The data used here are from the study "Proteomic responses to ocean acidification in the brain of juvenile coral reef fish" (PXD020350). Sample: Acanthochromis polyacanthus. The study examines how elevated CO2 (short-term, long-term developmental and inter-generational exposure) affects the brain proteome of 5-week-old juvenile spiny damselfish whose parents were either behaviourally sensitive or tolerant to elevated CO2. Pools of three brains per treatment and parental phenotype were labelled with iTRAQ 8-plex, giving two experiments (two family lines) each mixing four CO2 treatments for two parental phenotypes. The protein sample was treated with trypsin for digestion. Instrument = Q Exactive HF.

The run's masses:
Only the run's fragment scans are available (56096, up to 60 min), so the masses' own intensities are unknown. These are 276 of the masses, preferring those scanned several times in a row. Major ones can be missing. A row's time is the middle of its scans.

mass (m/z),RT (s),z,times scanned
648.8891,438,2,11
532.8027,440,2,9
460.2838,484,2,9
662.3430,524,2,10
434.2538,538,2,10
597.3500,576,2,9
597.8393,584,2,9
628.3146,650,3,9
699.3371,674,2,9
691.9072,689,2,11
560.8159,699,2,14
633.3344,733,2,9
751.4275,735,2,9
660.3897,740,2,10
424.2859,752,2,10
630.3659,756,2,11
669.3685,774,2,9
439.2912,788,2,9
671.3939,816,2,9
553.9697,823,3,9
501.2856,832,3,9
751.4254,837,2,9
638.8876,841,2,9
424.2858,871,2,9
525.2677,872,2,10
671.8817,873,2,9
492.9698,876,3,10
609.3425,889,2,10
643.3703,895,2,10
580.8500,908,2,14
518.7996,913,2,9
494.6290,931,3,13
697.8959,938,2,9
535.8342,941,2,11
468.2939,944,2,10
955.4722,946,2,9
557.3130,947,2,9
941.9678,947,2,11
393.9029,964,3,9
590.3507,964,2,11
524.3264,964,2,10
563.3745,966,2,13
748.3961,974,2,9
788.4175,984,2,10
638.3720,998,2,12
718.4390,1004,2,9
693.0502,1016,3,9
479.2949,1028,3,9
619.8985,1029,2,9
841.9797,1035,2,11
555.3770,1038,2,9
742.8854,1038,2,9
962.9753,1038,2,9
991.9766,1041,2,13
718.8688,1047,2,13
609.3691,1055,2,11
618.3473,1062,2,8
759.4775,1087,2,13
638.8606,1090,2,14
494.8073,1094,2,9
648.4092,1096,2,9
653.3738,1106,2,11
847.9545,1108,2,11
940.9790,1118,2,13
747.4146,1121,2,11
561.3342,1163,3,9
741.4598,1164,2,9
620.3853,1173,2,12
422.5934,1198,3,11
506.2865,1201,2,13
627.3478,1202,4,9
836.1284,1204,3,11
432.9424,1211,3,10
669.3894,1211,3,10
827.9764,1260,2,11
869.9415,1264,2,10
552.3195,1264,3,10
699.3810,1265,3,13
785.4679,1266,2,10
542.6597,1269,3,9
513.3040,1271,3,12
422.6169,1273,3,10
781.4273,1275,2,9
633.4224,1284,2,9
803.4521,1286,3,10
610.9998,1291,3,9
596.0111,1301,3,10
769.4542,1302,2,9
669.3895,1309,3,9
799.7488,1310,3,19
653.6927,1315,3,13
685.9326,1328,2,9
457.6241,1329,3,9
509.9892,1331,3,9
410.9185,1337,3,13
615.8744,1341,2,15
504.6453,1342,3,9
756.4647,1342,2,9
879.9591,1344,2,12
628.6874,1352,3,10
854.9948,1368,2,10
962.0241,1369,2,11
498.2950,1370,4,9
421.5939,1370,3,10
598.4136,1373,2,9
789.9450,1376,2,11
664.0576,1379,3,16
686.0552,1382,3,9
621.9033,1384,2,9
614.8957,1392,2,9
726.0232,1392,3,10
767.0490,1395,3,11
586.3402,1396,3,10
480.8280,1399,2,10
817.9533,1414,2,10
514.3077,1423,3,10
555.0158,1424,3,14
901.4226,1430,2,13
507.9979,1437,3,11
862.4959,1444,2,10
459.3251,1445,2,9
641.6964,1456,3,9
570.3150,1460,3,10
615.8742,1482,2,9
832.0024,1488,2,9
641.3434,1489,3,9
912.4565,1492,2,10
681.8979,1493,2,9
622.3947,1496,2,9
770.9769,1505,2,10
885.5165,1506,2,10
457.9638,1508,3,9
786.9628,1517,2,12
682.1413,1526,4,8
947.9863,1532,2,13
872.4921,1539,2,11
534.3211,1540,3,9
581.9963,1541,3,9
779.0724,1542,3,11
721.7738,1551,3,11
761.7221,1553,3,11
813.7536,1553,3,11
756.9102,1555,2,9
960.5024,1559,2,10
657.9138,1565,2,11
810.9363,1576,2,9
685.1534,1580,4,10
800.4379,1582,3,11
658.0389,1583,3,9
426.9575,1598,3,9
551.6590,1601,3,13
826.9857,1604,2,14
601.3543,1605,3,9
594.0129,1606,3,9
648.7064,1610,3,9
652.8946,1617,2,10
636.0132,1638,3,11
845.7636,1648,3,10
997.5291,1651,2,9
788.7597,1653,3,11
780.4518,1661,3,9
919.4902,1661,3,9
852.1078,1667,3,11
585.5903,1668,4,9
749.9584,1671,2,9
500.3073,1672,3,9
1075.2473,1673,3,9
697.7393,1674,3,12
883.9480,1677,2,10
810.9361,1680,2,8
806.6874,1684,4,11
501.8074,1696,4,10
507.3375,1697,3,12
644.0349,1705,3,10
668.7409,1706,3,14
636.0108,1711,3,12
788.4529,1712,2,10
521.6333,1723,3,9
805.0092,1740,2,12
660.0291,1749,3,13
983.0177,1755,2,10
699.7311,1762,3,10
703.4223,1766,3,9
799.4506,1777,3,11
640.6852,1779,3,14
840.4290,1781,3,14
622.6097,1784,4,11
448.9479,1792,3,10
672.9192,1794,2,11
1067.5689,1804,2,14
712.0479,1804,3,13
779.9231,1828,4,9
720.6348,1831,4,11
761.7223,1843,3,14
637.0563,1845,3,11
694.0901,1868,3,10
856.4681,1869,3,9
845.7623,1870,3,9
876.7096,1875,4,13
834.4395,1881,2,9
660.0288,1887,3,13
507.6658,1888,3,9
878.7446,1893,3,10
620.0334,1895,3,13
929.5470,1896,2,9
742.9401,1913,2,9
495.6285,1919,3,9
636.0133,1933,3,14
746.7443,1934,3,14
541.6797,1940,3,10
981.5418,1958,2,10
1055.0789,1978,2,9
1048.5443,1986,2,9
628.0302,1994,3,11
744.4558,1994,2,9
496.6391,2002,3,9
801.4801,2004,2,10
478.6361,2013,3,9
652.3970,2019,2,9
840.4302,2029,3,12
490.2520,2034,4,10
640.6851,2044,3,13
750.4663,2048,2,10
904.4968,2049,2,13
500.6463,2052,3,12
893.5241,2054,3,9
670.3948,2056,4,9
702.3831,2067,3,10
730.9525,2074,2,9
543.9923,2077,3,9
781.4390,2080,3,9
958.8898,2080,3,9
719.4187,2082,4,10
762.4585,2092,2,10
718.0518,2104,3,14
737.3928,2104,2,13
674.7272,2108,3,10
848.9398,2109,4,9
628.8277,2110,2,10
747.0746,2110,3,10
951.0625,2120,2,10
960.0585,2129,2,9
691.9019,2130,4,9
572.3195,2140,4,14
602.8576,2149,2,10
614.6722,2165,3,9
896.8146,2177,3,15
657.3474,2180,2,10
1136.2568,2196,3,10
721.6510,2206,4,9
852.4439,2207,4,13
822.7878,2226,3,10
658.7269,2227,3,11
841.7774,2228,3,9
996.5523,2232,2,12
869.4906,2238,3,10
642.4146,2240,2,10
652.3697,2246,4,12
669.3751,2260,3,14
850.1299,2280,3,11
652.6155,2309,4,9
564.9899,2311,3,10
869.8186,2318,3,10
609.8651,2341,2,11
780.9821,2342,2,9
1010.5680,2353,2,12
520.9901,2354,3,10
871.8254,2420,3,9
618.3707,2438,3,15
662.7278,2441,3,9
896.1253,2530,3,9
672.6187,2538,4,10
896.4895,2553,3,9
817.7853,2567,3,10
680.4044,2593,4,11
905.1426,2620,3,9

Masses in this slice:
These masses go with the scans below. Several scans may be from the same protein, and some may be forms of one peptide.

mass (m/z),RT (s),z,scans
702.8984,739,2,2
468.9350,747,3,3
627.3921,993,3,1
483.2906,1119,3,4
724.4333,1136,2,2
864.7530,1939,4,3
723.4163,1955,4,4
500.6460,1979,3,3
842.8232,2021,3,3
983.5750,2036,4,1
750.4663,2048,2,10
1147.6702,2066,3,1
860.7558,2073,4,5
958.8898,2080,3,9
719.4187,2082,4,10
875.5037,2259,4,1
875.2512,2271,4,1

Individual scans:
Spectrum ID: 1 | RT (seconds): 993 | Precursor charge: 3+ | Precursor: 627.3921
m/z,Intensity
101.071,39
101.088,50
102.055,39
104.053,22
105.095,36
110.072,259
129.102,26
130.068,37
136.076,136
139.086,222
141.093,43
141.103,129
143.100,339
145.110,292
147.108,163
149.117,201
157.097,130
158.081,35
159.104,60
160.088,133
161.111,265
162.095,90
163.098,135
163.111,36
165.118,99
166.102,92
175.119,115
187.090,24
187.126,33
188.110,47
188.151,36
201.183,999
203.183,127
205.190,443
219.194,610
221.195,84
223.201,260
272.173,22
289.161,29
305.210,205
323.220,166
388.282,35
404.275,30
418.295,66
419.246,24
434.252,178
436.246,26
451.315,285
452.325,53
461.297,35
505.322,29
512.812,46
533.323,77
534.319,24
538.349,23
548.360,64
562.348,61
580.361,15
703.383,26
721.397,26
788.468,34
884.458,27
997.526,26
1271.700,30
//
Possible peptides:
1. [iTRAQ8plex]-EVSTYIK[iTRAQ8plex]K[iTRAQ8plex] - 90%
Source protein: Elongation factor 1-alpha-like (A0A3Q1G054)
Marked peaks: 102.055 immonium E | 136.076 immonium Y | 305.210 intact tag | 434.252 b1 | 451.315 y1 | 505.322 a2 | 533.323 b2 | 703.383 b4-H2O | 721.397 b4 | 884.458 b5

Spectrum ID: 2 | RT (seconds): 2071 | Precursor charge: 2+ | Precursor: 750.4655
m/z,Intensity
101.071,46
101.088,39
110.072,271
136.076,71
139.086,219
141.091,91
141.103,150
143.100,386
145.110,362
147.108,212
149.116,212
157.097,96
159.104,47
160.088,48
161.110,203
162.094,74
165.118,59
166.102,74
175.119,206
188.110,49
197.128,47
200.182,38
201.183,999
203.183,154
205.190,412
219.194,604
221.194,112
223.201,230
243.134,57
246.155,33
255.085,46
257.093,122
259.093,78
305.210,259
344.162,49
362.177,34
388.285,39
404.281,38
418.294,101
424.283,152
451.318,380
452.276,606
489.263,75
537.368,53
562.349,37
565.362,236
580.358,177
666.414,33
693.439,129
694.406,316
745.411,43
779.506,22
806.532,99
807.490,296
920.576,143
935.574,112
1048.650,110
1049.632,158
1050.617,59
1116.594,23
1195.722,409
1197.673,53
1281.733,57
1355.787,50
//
Possible peptides:
1. [iTRAQ8plex]-FIELIEK[iTRAQ8plex] - 99%
Source protein: Elongation factor 1-alpha-like (A0A3Q1G054)
Marked peaks: 305.210 intact tag | 424.283 a1 | 451.318 y1 | 452.276 b1 | 537.368 a2 | 562.349 y2-H2O | 565.362 b2 | 580.358 y2 | 666.414 a3 | 693.439 y3 | 694.406 b3 | 806.532 y4 | 807.490 b4 | 920.576 b5 | 935.574 y5 | 1048.650 y6 | 1049.632 b6

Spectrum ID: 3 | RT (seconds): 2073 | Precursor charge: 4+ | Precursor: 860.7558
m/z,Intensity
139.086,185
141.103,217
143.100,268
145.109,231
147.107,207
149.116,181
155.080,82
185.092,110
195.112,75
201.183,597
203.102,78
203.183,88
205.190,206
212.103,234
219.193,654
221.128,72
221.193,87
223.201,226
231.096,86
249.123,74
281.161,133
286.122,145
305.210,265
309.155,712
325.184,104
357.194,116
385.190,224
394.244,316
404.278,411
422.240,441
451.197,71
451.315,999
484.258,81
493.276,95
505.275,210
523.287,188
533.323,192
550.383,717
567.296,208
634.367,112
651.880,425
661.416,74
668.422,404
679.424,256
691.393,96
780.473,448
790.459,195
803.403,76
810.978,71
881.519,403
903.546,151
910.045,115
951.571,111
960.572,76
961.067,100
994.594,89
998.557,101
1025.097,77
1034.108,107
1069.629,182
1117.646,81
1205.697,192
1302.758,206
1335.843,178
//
Possible peptides:
1. [iTRAQ8plex]-VETGVLK[iTRAQ8plex]PGMVVTFAPPNLTTEVK[iTRAQ8plex] - 99%
Source protein: Elongation factor 1-alpha-like (A0A3Q1G054)
Marked peaks: 155.080 internal-PG | 185.092 internal-TT-H2O | 195.112 internal-PP | 203.102 internal-TT | 212.103 internal-PN | 221.128 internal-TF-CO | 231.096 internal-ET | 249.123 internal-TF | 286.122 internal-PGM | 305.210 intact tag | 309.155 internal-PPN | 325.184 internal-PNL | 385.190 internal-PGMV | 404.278 b1 | 422.240 internal-PPNL | 451.315 y1 | 484.258 internal-PGMVV | 523.287 internal-PPNLT | 533.323 b2 | 550.383 y2 | 634.367 b3 | 651.880 y9++ | 661.416 y3-H2O | 668.422 b7++ | 679.424 y3 | 691.393 b4 | 780.473 y4 | 790.459 b5 | 810.978 b10++ | 881.519 y5 | 903.546 b6 | 910.045 b12++ | 951.571 b13-H2O++ | 960.572 b13++ | 961.067 b13++ isotope | 994.594 y6 | 1025.097 b14-H2O++ | 1034.108 b14++ | 1069.629 b15++ | 1205.697 y8 | 1302.758 y9 | 1335.843 b7

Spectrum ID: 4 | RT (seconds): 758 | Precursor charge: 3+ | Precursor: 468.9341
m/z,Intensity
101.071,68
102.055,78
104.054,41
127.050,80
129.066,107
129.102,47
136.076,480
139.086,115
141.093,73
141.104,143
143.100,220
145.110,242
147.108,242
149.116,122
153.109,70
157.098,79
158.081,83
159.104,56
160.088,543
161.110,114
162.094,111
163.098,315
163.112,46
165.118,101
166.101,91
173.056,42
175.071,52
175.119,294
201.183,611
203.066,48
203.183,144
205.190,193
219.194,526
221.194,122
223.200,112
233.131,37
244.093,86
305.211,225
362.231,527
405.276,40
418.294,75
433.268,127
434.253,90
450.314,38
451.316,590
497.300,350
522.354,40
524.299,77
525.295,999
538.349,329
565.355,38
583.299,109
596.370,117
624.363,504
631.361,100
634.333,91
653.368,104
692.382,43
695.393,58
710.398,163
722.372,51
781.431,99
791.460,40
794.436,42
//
Possible peptides:
1. [iTRAQ8plex]-GYVAGDSK[iTRAQ8plex] - 99%
Source protein: Elongation factor 1-alpha-like (A0A3Q1G054)
Marked peaks: 136.076 immonium Y | 244.093 internal-AGD | 305.211 intact tag | 362.231 b1 | 451.316 y1 | 497.300 a2 | 525.295 b2 | 538.349 y2 | 596.370 a3 | 624.363 b3 | 653.368 y3 | 692.382 y4-H2O | 695.393 b4 | 710.398 y4 | 781.431 y5

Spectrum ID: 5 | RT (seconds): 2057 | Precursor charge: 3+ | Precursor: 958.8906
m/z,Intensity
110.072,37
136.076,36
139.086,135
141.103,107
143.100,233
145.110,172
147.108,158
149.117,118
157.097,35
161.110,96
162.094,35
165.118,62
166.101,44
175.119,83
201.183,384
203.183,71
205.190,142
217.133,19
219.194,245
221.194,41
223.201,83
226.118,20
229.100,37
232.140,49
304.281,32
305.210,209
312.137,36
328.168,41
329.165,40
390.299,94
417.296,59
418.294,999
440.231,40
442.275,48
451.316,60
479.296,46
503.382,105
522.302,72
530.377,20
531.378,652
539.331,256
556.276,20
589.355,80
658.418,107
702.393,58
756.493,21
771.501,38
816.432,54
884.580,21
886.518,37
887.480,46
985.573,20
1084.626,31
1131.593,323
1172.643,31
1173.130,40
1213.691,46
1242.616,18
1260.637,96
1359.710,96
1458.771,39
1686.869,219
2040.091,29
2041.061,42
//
Possible peptides:
1. [iTRAQ8plex]-LIPQK[iTRAQ8plex]PMVVEPFANYPPLGR - 99%
Source protein: Elongation factor 1-alpha-like (A0A3Q1G054)
Marked peaks: 136.076 immonium Y | 175.119 y1 | 226.118 internal-PQ | 229.100 internal-PM | 232.140 y2 | 305.210 intact tag | 328.168 internal-PMV | 390.299 a1 | 418.294 b1 | 442.275 y4 | 503.382 a2 | 522.302 y5-NH3 | 531.378 b2 | 539.331 y5 | 556.276 internal-PMVVE | 658.418 internal-PQK[iTRAQ8plex] | 702.393 y6 | 756.493 b4 | 771.501 internal-IPQK[iTRAQ8plex] | 816.432 y7 | 887.480 y8 | 1131.593 y10 | 1172.643 y18++ | 1242.616 y11-H2O | 1260.637 y11 | 1359.710 y12 | 1458.771 y13 | 1686.869 y15

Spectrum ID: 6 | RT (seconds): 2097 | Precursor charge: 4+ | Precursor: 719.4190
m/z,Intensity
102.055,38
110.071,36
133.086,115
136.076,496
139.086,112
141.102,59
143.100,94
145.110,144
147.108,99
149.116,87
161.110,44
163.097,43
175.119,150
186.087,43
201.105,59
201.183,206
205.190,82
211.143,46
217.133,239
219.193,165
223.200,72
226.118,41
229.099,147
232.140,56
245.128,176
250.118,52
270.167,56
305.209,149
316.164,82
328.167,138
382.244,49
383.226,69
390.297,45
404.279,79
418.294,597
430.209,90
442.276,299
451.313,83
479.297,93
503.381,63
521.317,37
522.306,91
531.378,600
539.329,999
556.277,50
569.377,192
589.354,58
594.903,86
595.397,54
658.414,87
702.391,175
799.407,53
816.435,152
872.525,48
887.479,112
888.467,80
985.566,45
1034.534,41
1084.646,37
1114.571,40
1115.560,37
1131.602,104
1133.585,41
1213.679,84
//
The same neutral mass as scan 5, in a different charge state. Recurring here: scan 5's y1, y2, y4, y5, y6, y7, y8 and y10.
Possible peptides:
1. [iTRAQ8plex]-LIPQK[iTRAQ8plex]PMVVEPFANYPPLGR - 99%
Source protein: Elongation factor 1-alpha-like (A0A3Q1G054)
Marked peaks: 102.055 immonium E | 136.076 immonium Y | 175.119 y1 | 186.087 internal-AN | 201.105 internal-PM-CO | 211.143 internal-IP | 217.133 internal-PF-CO | 226.118 internal-PQ | 229.099 internal-PM | 232.140 y2 | 245.128 internal-PF | 270.167 y5++ | 316.164 internal-PFA | 328.167 internal-PMV | 390.297 a1 | 418.294 b1 | 430.209 internal-PFAN | 442.276 y4 | 503.381 a2 | 522.306 y5-NH3 | 531.378 b2 | 539.329 y5 | 556.277 internal-PMVVE | 594.903 b5++ | 658.414 internal-PQK[iTRAQ8plex] | 702.391 y6 | 799.407 y7-NH3 | 816.435 y7 | 872.525 b10++ | 887.479 y8 | 1034.534 y9 | 1114.571 y10-NH3 | 1131.602 y10

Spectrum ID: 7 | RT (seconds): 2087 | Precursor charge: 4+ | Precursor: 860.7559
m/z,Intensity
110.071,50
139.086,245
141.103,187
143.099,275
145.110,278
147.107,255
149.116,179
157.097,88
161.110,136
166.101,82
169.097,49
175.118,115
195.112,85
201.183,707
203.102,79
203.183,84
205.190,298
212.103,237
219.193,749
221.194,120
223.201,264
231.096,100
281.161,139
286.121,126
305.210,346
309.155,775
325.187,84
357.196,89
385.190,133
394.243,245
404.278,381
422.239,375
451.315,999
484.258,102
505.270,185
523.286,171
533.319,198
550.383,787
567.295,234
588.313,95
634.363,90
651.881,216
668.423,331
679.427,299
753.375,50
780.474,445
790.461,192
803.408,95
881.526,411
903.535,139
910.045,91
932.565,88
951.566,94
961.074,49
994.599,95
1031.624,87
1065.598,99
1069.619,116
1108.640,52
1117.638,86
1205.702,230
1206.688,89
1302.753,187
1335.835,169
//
The same precursor as scan 3 and at about the same time. The peaks in common include that scan's y2, y3, y4, y5, y6, y8, y9 and y9++.
Possible peptides:
1. [iTRAQ8plex]-VETGVLK[iTRAQ8plex]PGMVVTFAPPNLTTEVK[iTRAQ8plex] - 99%
Source protein: Elongation factor 1-alpha-like (A0A3Q1G054)
Marked peaks: 286.121 internal-PGM | 305.210 intact tag | 309.155 internal-PPN | 325.187 internal-PNL | 385.190 internal-PGMV | 404.278 b1 | 422.239 internal-PPNL | 451.315 y1 | 484.258 internal-PGMVV | 523.286 internal-PPNLT | 533.319 b2 | 550.383 y2 | 634.363 b3 | 651.881 y9++ | 668.423 b7++ | 679.427 y3 | 780.474 y4 | 790.461 b5 | 881.526 y5 | 903.535 b6 | 910.045 b12++ | 951.566 b13-H2O++ | 994.599 y6 | 1069.619 b15++ | 1108.640 y7 | 1205.702 y8 | 1302.753 y9 | 1335.835 b7

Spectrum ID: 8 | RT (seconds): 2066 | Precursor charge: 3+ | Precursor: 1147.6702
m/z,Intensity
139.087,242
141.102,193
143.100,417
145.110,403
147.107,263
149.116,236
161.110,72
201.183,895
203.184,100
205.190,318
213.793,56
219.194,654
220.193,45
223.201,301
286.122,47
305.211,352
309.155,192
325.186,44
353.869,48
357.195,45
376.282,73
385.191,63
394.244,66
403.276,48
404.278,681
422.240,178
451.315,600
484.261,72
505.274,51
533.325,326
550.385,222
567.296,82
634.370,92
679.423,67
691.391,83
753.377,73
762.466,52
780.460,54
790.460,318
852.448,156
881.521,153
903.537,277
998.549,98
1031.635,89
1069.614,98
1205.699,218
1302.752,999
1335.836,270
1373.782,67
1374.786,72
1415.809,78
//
Possible peptides:
1. [iTRAQ8plex]-VETGVLK[iTRAQ8plex]PGMVVTFAPPNLTTEVK[iTRAQ8plex] isolated at M+1 - 99%
Source protein: Elongation factor 1-alpha-like (A0A3Q1G054)
Marked peaks: 286.122 internal-PGM | 305.211 intact tag | 309.155 internal-PPN | 325.186 internal-PNL | 376.282 a1 | 385.191 internal-PGMV | 404.278 b1 | 422.240 internal-PPNL | 451.315 y1 | 533.325 b2 | 550.385 y2 | 634.370 b3 | 679.423 y3 | 691.391 b4 | 762.466 y4-H2O | 790.460 b5 | 881.521 y5 | 903.537 b6 | 1069.614 b15++ | 1205.699 y8 | 1302.752 y9 | 1335.836 b7 | 1373.782 y10 | 1374.786 y10 isotope

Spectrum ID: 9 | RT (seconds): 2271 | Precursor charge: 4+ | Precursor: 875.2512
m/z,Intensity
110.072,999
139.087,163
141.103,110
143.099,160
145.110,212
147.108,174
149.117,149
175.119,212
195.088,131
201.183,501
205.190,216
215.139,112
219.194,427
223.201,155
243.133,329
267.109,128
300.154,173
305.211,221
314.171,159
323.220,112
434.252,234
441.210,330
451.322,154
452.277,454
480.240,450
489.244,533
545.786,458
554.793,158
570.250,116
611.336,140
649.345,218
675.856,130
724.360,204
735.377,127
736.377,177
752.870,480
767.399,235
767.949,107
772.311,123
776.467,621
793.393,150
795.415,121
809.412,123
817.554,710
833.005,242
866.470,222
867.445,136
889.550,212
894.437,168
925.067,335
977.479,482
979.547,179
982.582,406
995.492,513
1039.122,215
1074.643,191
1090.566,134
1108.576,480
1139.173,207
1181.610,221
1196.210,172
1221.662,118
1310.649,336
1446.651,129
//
Possible peptides:
1. [iTRAQ8plex]-EGSASGTTLLEALDAILPPARPTDK[iTRAQ8plex]PLR - 99%
Source protein: Elongation factor 1-alpha-like (A0A3Q1G054)
Marked peaks: 175.119 y1 | 300.154 internal-ALD | 305.211 intact tag | 314.171 internal-LEA | 434.252 b1 | 649.345 b4 | 736.377 b5 | 767.949 y11-NH3++ | 776.467 y11++ | 793.393 b6 | 817.554 y4 | 833.005 y12++ | 889.550 y13++ | 894.437 b7 | 925.067 y14++ | 977.479 b8-H2O | 982.582 y15++ | 995.492 b8 | 1039.122 y16++ | 1074.643 y17++ | 1090.566 b9-H2O | 1108.576 b9 | 1139.173 y18++ | 1221.662 b10

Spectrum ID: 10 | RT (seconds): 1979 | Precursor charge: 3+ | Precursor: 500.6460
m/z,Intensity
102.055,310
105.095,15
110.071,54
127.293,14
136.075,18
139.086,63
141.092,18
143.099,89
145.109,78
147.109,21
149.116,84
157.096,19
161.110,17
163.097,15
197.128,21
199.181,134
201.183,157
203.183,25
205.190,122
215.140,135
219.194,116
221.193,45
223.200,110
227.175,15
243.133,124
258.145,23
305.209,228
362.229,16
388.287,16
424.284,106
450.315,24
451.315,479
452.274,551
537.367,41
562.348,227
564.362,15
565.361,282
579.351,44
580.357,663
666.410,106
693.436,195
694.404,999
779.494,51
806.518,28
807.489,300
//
Same neutral mass as scan 2, in a different charge state, but 2 min earlier. The peaks in common include that scan's b1, b2, b3, b4, y1, y2, y3 and y4.
Possible peptides:
1. [iTRAQ8plex]-FIELIEK[iTRAQ8plex] - 99%
Source protein: Elongation factor 1-alpha-like (A0A3Q1G054)
Marked peaks: 102.055 immonium E | 199.181 internal-LI-CO | 215.140 internal-IE-CO | 227.175 internal-LI | 243.133 internal-IE | 305.209 intact tag | 424.284 a1 | 451.315 y1 | 452.274 b1 | 537.367 a2 | 562.348 y2-H2O | 565.361 b2 | 580.357 y2 | 666.410 a3 | 693.436 y3 | 694.404 b3 | 779.494 a4 | 806.518 y4 | 807.489 b4

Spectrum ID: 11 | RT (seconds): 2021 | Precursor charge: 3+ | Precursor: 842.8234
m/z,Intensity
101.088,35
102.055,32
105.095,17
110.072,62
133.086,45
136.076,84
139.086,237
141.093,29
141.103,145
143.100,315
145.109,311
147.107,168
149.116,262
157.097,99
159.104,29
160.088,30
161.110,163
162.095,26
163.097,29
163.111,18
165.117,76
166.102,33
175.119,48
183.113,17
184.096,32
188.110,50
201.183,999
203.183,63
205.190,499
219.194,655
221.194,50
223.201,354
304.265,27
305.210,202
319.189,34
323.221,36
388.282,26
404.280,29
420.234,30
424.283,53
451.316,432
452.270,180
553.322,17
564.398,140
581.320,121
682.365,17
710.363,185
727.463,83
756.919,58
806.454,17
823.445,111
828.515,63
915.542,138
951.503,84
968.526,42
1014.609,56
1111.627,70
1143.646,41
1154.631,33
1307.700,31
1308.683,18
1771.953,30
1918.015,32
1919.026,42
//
Possible peptides:
1. [iTRAQ8plex]-FEEIQK[iTRAQ8plex]EVSTYIK[iTRAQ8plex] - 99%
Source protein: Elongation factor 1-alpha-like (A0A3Q1G054)
Marked peaks: 102.055 immonium E | 136.076 immonium Y | 305.210 intact tag | 424.283 a1 | 451.316 y1 | 553.322 a2 | 564.398 y2 | 581.320 b2 | 682.365 a3 | 710.363 b3 | 727.463 y3 | 756.919 b7++ | 806.454 b8++ | 823.445 b4 | 828.515 y4 | 915.542 y5 | 951.503 b5 | 1014.609 y6 | 1143.646 y7

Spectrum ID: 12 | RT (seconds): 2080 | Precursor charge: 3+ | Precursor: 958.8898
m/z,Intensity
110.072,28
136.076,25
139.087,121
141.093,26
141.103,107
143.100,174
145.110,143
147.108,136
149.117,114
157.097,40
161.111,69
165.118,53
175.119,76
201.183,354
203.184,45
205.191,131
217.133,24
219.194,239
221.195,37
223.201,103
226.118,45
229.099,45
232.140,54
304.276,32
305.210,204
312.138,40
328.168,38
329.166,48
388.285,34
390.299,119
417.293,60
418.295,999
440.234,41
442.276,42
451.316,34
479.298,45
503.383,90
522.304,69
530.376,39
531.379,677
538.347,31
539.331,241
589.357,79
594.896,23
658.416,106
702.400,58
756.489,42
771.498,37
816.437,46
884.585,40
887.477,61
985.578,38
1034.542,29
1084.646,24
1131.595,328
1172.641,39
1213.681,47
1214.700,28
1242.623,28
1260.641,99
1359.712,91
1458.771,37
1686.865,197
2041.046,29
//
Same neutral mass as scan 6, in a different charge state and at about the same time. The peaks in common include that scan's y2, y4, y5, y6, y7, y8, y9 and y10.
Possible peptides:
1. [iTRAQ8plex]-LIPQK[iTRAQ8plex]PMVVEPFANYPPLGR - 99%
Source protein: Elongation factor 1-alpha-like (A0A3Q1G054)
Marked peaks: 136.076 immonium Y | 175.119 y1 | 226.118 internal-PQ | 229.099 internal-PM | 232.140 y2 | 305.210 intact tag | 328.168 internal-PMV | 390.299 a1 | 418.295 b1 | 442.276 y4 | 503.383 a2 | 522.304 y5-NH3 | 531.379 b2 | 539.331 y5 | 594.896 b5++ | 658.416 internal-PQK[iTRAQ8plex] | 702.400 y6 | 756.489 b4 | 771.498 internal-IPQK[iTRAQ8plex] | 816.437 y7 | 887.477 y8 | 985.578 b12-H2O++ | 1034.542 y9 | 1131.595 y10 | 1172.641 y18++ | 1242.623 y11-H2O | 1260.641 y11 | 1359.712 y12 | 1458.771 y13 | 1686.865 y15

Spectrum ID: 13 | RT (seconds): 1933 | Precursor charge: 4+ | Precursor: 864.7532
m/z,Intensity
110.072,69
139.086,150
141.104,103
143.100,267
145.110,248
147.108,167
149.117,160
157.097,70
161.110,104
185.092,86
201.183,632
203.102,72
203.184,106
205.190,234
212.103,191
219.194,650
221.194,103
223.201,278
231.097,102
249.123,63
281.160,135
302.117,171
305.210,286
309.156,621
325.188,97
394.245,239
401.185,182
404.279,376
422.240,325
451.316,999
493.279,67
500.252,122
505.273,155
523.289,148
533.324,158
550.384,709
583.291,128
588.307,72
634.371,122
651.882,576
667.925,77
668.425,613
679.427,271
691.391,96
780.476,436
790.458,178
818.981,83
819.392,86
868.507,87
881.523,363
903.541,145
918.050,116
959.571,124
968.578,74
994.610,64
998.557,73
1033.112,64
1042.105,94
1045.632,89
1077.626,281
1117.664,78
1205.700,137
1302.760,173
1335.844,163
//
Relative to scan 7, this peptide measures about 15.99 Da heavier. The peaks in common include that scan's y2, y3, y4, y5, y6, y8, y9 and y9++. Moved by the same mass, divided by the ion's charge: that scan's b12++ to 918.050, b15++ to 1077.626.
Possible peptides:
1. [iTRAQ8plex]-VETGVLK[iTRAQ8plex]PGM[Oxidation]VVTFAPPNLTTEVK[iTRAQ8plex] - 98%
Source protein: Elongation factor 1-alpha-like (A0A3Q1G054)
Marked peaks: 157.097 internal-GV | 185.092 internal-TT-H2O | 203.102 internal-TT | 212.103 internal-PN | 231.097 internal-ET | 249.123 internal-TF | 302.117 internal-PGM[Oxidation] | 305.210 intact tag | 309.156 internal-PPN | 325.188 internal-PNL | 401.185 internal-PGM[Oxidation]V | 404.279 b1 | 422.240 internal-PPNL | 451.316 y1 | 500.252 internal-PGM[Oxidation]VV | 523.289 internal-PPNLT | 533.324 b2 | 550.384 y2 | 634.371 b3 | 651.882 y9++ | 668.425 b7++ | 679.427 y3 | 691.391 b4 | 780.476 y4 | 790.458 b5 | 818.981 b10++ | 868.507 b11++ | 881.523 y5 | 903.541 b6 | 918.050 b12++ | 959.571 b13-H2O++ | 968.578 b13++ | 994.610 y6 | 1033.112 b14-H2O++ | 1042.105 b14++ | 1077.626 b15++ | 1205.700 y8 | 1302.760 y9 | 1335.844 b7

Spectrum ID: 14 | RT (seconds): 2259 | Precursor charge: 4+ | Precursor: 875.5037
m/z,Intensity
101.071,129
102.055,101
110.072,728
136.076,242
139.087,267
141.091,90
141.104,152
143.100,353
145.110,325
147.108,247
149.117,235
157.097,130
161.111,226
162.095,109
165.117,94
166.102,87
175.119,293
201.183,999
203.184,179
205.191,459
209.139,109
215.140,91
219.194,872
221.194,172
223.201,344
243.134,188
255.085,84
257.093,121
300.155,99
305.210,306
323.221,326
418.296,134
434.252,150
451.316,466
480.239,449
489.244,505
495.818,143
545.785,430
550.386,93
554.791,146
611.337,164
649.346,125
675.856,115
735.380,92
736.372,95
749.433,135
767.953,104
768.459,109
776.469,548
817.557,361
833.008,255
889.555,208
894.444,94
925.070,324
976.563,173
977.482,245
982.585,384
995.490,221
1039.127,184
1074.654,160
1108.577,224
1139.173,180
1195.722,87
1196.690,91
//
Possible peptides:
1. [iTRAQ8plex]-EGSASGTTLLEALDAILPPARPTDK[iTRAQ8plex]PLR isolated at M+1 - 99%
Source protein: Elongation factor 1-alpha-like (A0A3Q1G054)
Marked peaks: 102.055 immonium E | 175.119 y1 | 300.155 internal-ALD | 434.252 b1 | 649.346 b4 | 736.372 b5 | 767.953 y11-NH3++ | 768.459 y11-NH3++ isotope | 776.469 y11++ | 817.557 y4 | 833.008 y12++ | 889.555 y13++ | 894.444 b7 | 925.070 y14++ | 977.482 b8-H2O | 982.585 y15++ | 995.490 b8 | 1039.127 y16++ | 1074.654 y17++ | 1108.577 b9 | 1139.173 y18++ | 1195.722 y19++

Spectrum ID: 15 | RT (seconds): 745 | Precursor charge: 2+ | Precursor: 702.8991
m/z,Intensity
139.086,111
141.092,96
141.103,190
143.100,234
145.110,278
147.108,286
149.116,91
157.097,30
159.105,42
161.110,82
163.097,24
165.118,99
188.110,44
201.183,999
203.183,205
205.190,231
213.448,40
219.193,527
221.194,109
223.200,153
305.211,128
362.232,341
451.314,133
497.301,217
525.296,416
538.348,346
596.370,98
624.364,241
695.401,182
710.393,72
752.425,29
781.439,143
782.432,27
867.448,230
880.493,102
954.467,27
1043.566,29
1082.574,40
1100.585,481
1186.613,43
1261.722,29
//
The same neutral mass as scan 4, in a different charge state and at about the same time. The peaks in common include scan 4's b1, b2, b3, b4, y1, y2, y4 and y5.
Possible peptides:
1. [iTRAQ8plex]-GYVAGDSK[iTRAQ8plex] - 99%
Source protein: Elongation factor 1-alpha-like (A0A3Q1G054)
Marked peaks: 305.211 intact tag | 362.232 b1 | 451.314 y1 | 497.301 a2 | 525.296 b2 | 538.348 y2 | 596.370 a3 | 624.364 b3 | 695.401 b4 | 710.393 y4 | 752.425 b5 | 781.439 y5 | 867.448 b6 | 880.493 y6 | 954.467 b7 | 1043.566 y7

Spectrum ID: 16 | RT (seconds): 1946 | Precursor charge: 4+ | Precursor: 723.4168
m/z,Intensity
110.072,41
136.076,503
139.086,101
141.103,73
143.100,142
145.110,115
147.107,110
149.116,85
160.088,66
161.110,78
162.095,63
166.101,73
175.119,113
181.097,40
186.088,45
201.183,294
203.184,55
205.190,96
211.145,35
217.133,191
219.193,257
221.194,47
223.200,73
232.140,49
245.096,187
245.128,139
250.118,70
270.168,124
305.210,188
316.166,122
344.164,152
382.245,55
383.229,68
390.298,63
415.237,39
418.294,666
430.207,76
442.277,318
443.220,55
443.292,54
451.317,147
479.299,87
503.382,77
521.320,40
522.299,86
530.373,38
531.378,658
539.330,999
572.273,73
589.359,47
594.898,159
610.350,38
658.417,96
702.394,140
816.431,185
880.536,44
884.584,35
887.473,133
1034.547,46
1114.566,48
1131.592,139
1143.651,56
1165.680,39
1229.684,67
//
Relative to scan 5, this peptide measures about 15.99 Da heavier. Recurring here: that scan's y1, y2, y4, y5, y6, y7, y8 and y10.
Possible peptides:
1. [iTRAQ8plex]-LIPQK[iTRAQ8plex]PM[Oxidation]VVEPFANYPPLGR - 99%
Source protein: Elongation factor 1-alpha-like (A0A3Q1G054)
Marked peaks: 136.076 immonium Y | 175.119 y1 | 186.088 internal-AN | 211.145 internal-IP | 217.133 internal-PF-CO | 232.140 y2 | 245.096 internal-PM[Oxidation] | 245.128 internal-PF | 270.168 y5++ | 305.210 intact tag | 316.166 internal-PFA | 344.164 internal-PM[Oxidation]V | 390.298 a1 | 418.294 b1 | 430.207 internal-PFAN | 442.277 y4 | 503.382 a2 | 522.299 y5-NH3 | 531.378 b2 | 539.330 y5 | 572.273 internal-PM[Oxidation]VVE | 594.898 b5++ | 658.417 internal-PQK[iTRAQ8plex] | 702.394 y6 | 816.431 y7 | 880.536 b10++ | 887.473 y8 | 1034.547 y9 | 1114.566 y10-NH3 | 1131.592 y10

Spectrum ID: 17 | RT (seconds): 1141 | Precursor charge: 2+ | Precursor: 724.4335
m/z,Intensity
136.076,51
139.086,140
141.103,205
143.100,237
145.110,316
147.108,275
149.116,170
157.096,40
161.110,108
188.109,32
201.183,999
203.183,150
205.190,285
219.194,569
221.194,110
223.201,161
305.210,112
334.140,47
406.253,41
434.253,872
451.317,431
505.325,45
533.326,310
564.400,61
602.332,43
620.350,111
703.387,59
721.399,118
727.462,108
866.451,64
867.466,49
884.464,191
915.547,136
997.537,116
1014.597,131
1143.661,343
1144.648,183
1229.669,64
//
Compared with scan 1, this peptide measures about 432.30 Da lighter. Recurring here: that scan's b1, b2, b4, b5 and y1.
Possible peptides:
1. [iTRAQ8plex]-EVSTYIK[iTRAQ8plex] - 99%
Source protein: Elongation factor 1-alpha-like (A0A3Q1G054)
Marked peaks: 136.076 immonium Y | 305.210 intact tag | 406.253 a1 | 434.253 b1 | 451.317 y1 | 505.325 a2 | 533.326 b2 | 564.400 y2 | 620.350 b3 | 703.387 b4-H2O | 721.399 b4 | 727.462 y3 | 866.451 b5-H2O | 884.464 b5 | 915.547 y5 | 997.537 b6 | 1014.597 y6

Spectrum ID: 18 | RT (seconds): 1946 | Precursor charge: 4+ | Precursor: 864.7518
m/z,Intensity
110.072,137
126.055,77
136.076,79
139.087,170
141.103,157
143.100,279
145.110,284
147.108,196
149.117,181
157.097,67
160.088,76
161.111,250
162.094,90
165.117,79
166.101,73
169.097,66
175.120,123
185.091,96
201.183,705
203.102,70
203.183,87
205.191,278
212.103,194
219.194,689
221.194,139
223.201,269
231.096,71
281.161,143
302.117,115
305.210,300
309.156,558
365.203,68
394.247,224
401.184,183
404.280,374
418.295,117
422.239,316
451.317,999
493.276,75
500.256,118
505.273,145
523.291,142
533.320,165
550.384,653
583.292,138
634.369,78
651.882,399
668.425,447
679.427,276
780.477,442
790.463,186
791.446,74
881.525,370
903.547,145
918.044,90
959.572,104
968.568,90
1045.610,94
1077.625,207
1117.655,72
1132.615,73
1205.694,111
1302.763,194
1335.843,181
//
The same precursor as scan 13 and at about the same time. Recurring here: scan 13's y1, y2, y3, y4, y5, y8, y9 and y9++.
Possible peptides:
1. [iTRAQ8plex]-VETGVLK[iTRAQ8plex]PGM[Oxidation]VVTFAPPNLTTEVK[iTRAQ8plex] - 98%
Source protein: Elongation factor 1-alpha-like (A0A3Q1G054)
Marked peaks: 141.103 internal-AP-CO | 157.097 internal-GV | 169.097 internal-AP | 185.091 internal-TT-H2O | 203.102 internal-TT | 212.103 internal-PN | 231.096 internal-ET | 302.117 internal-PGM[Oxidation] | 305.210 intact tag | 309.156 internal-PPN | 401.184 internal-PGM[Oxidation]V | 404.280 b1 | 422.239 internal-PPNL | 451.317 y1 | 500.256 internal-PGM[Oxidation]VV | 533.320 b2 | 550.384 y2 | 634.369 b3 | 651.882 y9++ | 668.425 b7++ | 679.427 y3 | 780.477 y4 | 790.463 b5 | 881.525 y5 | 903.547 b6 | 918.044 b12++ | 959.572 b13-H2O++ | 968.568 b13++ | 1077.625 b15++ | 1205.694 y8 | 1302.763 y9 | 1335.843 b7

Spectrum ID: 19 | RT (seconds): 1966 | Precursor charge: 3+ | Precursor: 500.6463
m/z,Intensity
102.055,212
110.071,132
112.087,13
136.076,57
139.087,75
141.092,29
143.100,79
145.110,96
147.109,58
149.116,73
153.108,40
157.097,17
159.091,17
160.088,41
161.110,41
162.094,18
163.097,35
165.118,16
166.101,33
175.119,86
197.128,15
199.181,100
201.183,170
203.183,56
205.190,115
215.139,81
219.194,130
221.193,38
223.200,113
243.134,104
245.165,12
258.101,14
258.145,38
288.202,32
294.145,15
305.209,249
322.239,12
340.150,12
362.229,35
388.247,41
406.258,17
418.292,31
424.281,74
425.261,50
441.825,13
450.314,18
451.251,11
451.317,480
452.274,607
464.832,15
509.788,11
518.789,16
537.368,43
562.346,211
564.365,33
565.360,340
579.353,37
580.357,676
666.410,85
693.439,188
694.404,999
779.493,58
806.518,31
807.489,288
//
The same neutral mass as scan 2, in a different charge state, but 2 min earlier. Recurring here: that scan's b1, b2, b3, b4, y1, y2, y3 and y4.
Possible peptides:
1. [iTRAQ8plex]-FIELIEK[iTRAQ8plex] - 95%
Source protein: Elongation factor 1-alpha-like (A0A3Q1G054)
Marked peaks: 102.055 immonium E | 215.139 internal-IE-CO | 243.134 internal-IE | 305.209 intact tag | 424.281 a1 | 451.317 y1 | 452.274 b1 | 537.368 a2 | 562.346 y2-H2O | 565.360 b2 | 580.357 y2 | 666.410 a3 | 693.439 y3 | 694.404 b3 | 779.493 a4 | 806.518 y4 | 807.489 b4

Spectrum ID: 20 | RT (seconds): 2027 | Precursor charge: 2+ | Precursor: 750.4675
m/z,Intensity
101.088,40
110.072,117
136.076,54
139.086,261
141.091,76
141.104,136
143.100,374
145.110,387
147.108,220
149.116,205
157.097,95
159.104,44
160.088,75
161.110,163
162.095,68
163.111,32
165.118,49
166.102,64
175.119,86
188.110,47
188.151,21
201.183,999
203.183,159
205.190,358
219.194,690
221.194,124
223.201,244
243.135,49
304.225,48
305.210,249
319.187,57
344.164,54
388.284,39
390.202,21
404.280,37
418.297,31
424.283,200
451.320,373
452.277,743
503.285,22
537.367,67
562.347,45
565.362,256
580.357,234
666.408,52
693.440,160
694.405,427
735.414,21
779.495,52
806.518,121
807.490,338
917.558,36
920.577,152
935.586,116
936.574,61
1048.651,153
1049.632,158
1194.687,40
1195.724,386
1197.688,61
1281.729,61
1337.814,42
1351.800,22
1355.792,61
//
The same neutral mass as scan 19, at another charge. The peaks in common include scan 19's b1, b2, b3, b4, y1, y2, y3 and y4.
Possible peptides:
1. [iTRAQ8plex]-FIELIEK[iTRAQ8plex] - 99%
Source protein: Elongation factor 1-alpha-like (A0A3Q1G054)
Marked peaks: 305.210 intact tag | 424.283 a1 | 451.320 y1 | 452.277 b1 | 537.367 a2 | 562.347 y2-H2O | 565.362 b2 | 580.357 y2 | 666.408 a3 | 693.440 y3 | 694.405 b3 | 779.495 a4 | 806.518 y4 | 807.490 b4 | 917.558 y5-H2O | 920.577 b5 | 935.586 y5 | 1048.651 y6 | 1049.632 b6

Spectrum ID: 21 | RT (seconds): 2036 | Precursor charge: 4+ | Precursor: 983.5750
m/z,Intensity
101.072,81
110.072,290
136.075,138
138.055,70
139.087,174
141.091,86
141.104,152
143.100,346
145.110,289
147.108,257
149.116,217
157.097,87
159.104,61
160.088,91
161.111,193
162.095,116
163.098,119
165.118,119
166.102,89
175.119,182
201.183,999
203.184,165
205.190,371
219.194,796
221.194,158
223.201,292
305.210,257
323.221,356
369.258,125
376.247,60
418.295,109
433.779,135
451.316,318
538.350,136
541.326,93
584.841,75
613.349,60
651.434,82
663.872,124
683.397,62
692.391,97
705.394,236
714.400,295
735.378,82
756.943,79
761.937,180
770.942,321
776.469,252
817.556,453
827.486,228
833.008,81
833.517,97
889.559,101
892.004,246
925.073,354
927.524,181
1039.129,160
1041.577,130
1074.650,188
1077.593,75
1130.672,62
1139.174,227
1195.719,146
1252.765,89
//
Possible peptides:
1. [iTRAQ8plex]-K[iTRAQ8plex]EGSASGTTLLEALDAILPPARPTDK[iTRAQ8plex]PLR isolated at M+1 - 99%
Source protein: Elongation factor 1-alpha-like (A0A3Q1G054)
Marked peaks: 175.119 y1 | 305.210 intact tag | 369.258 b1++ | 433.779 b2++ | 541.326 b5++ | 584.841 b6++ | 613.349 b7++ | 663.872 b8++ | 705.394 b9-H2O++ | 714.400 b9++ | 761.937 b10-H2O++ | 770.942 b10++ | 776.469 y11++ | 817.556 y4 | 827.486 b11++ | 833.008 y12++ | 833.517 y12++ isotope | 889.559 y13++ | 892.004 b12++ | 925.073 y14++ | 927.524 b13++ | 1039.129 y16++ | 1041.577 b15++ | 1074.650 y17++ | 1130.672 y7 | 1139.174 y18++ | 1195.719 y19++

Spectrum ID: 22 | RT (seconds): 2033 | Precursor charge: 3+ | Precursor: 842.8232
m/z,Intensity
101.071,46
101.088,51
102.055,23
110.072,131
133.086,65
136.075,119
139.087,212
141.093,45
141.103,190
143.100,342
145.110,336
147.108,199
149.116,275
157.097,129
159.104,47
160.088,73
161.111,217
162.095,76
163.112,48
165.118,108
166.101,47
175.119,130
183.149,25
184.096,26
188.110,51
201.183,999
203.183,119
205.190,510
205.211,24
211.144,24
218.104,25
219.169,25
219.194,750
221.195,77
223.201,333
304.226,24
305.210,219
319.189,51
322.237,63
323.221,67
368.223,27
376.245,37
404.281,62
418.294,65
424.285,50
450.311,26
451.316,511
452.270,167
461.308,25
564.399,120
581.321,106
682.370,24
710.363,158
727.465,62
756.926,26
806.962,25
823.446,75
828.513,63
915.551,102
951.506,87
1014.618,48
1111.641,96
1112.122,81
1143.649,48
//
Same precursor as scan 11 and at about the same time. Recurring here: scan 11's b7++, y1, y2, y3, y4, y5, y6 and y7.
Possible peptides:
1. [iTRAQ8plex]-FEEIQK[iTRAQ8plex]EVSTYIK[iTRAQ8plex] - 99%
Source protein: Elongation factor 1-alpha-like (A0A3Q1G054)
Marked peaks: 101.071 immonium Q | 102.055 immonium E | 136.075 immonium Y | 305.210 intact tag | 424.285 a1 | 451.316 y1 | 564.399 y2 | 581.321 b2 | 682.370 a3 | 710.363 b3 | 727.465 y3 | 756.926 b7++ | 823.446 b4 | 828.513 y4 | 915.551 y5 | 951.506 b5 | 1014.618 y6 | 1143.649 y7

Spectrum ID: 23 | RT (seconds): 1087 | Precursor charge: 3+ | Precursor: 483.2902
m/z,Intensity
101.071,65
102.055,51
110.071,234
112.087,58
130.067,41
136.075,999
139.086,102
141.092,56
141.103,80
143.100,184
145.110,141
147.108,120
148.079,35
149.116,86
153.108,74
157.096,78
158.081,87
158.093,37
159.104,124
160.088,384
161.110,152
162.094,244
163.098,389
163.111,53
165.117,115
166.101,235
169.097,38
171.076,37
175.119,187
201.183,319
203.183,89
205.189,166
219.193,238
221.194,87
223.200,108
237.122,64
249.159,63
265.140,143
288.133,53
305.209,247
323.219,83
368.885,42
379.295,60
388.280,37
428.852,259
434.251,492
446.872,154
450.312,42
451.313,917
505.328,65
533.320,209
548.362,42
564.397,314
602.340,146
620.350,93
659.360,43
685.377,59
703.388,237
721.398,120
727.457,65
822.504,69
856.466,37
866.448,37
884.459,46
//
The same neutral mass as scan 17, in a different charge state. Recurring here: scan 17's b1, b2, b3, b4, b5, y1, y2 and y3.
Possible peptides:
1. [iTRAQ8plex]-EVSTYIK[iTRAQ8plex] - 99%
Source protein: Elongation factor 1-alpha-like (A0A3Q1G054)
Marked peaks: 102.055 immonium E | 136.075 immonium Y | 305.209 intact tag | 434.251 b1 | 451.313 y1 | 505.328 a2 | 533.320 b2 | 564.397 y2 | 602.340 b3-H2O | 620.350 b3 | 703.388 b4-H2O | 721.398 b4 | 727.457 y3 | 856.466 a5 | 866.448 b5-H2O | 884.459 b5

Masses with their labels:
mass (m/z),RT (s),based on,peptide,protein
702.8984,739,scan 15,[iTRAQ8plex]-GYVAGDSK[iTRAQ8plex],Elongation factor 1-alpha-like (A0A3Q1G054)
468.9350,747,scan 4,[iTRAQ8plex]-GYVAGDSK[iTRAQ8plex],Elongation factor 1-alpha-like (A0A3Q1G054)
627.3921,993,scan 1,[iTRAQ8plex]-EVSTYIK[iTRAQ8plex]K[iTRAQ8plex],Elongation factor 1-alpha-like (A0A3Q1G054)
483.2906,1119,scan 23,[iTRAQ8plex]-EVSTYIK[iTRAQ8plex],Elongation factor 1-alpha-like (A0A3Q1G054)
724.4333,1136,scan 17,[iTRAQ8plex]-EVSTYIK[iTRAQ8plex],Elongation factor 1-alpha-like (A0A3Q1G054)
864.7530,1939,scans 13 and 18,[iTRAQ8plex]-VETGVLK[iTRAQ8plex]PGM[Oxidation]VVTFAPPNLTTEVK[iTRAQ8plex],Elongation factor 1-alpha-like (A0A3Q1G054)
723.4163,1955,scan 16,[iTRAQ8plex]-LIPQK[iTRAQ8plex]PM[Oxidation]VVEPFANYPPLGR,Elongation factor 1-alpha-like (A0A3Q1G054)
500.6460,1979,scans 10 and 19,[iTRAQ8plex]-FIELIEK[iTRAQ8plex],Elongation factor 1-alpha-like (A0A3Q1G054)
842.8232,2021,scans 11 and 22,[iTRAQ8plex]-FEEIQK[iTRAQ8plex]EVSTYIK[iTRAQ8plex],Elongation factor 1-alpha-like (A0A3Q1G054)
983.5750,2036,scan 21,[iTRAQ8plex]-K[iTRAQ8plex]EGSASGTTLLEALDAILPPARPTDK[iTRAQ8plex]PLR isolated at M+1,Elongation factor 1-alpha-like (A0A3Q1G054)
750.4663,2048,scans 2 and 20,[iTRAQ8plex]-FIELIEK[iTRAQ8plex],Elongation factor 1-alpha-like (A0A3Q1G054)
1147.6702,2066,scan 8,[iTRAQ8plex]-VETGVLK[iTRAQ8plex]PGMVVTFAPPNLTTEVK[iTRAQ8plex] isolated at M+1,Elongation factor 1-alpha-like (A0A3Q1G054)
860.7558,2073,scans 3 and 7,[iTRAQ8plex]-VETGVLK[iTRAQ8plex]PGMVVTFAPPNLTTEVK[iTRAQ8plex],Elongation factor 1-alpha-like (A0A3Q1G054)
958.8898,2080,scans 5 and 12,[iTRAQ8plex]-LIPQK[iTRAQ8plex]PMVVEPFANYPPLGR,Elongation factor 1-alpha-like (A0A3Q1G054)
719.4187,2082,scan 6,[iTRAQ8plex]-LIPQK[iTRAQ8plex]PMVVEPFANYPPLGR,Elongation factor 1-alpha-like (A0A3Q1G054)
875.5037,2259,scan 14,[iTRAQ8plex]-EGSASGTTLLEALDAILPPARPTDK[iTRAQ8plex]PLR isolated at M+1,Elongation factor 1-alpha-like (A0A3Q1G054)
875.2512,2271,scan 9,[iTRAQ8plex]-EGSASGTTLLEALDAILPPARPTDK[iTRAQ8plex]PLR,Elongation factor 1-alpha-like (A0A3Q1G054)

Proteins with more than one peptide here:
- Scans 1, 2, 3, 4, 5, 6, 7, 8, 9, 10, 11, 12, 13, 14, 15, 16, 17, 18, 19, 20, 21, 22 and 23: 9 peptides of Elongation factor 1-alpha-like (A0A3Q1G054). These scans cover residues 157-170, 209-237, 257-280, 313-320, 362-368 and 394-413 of its 451 residues.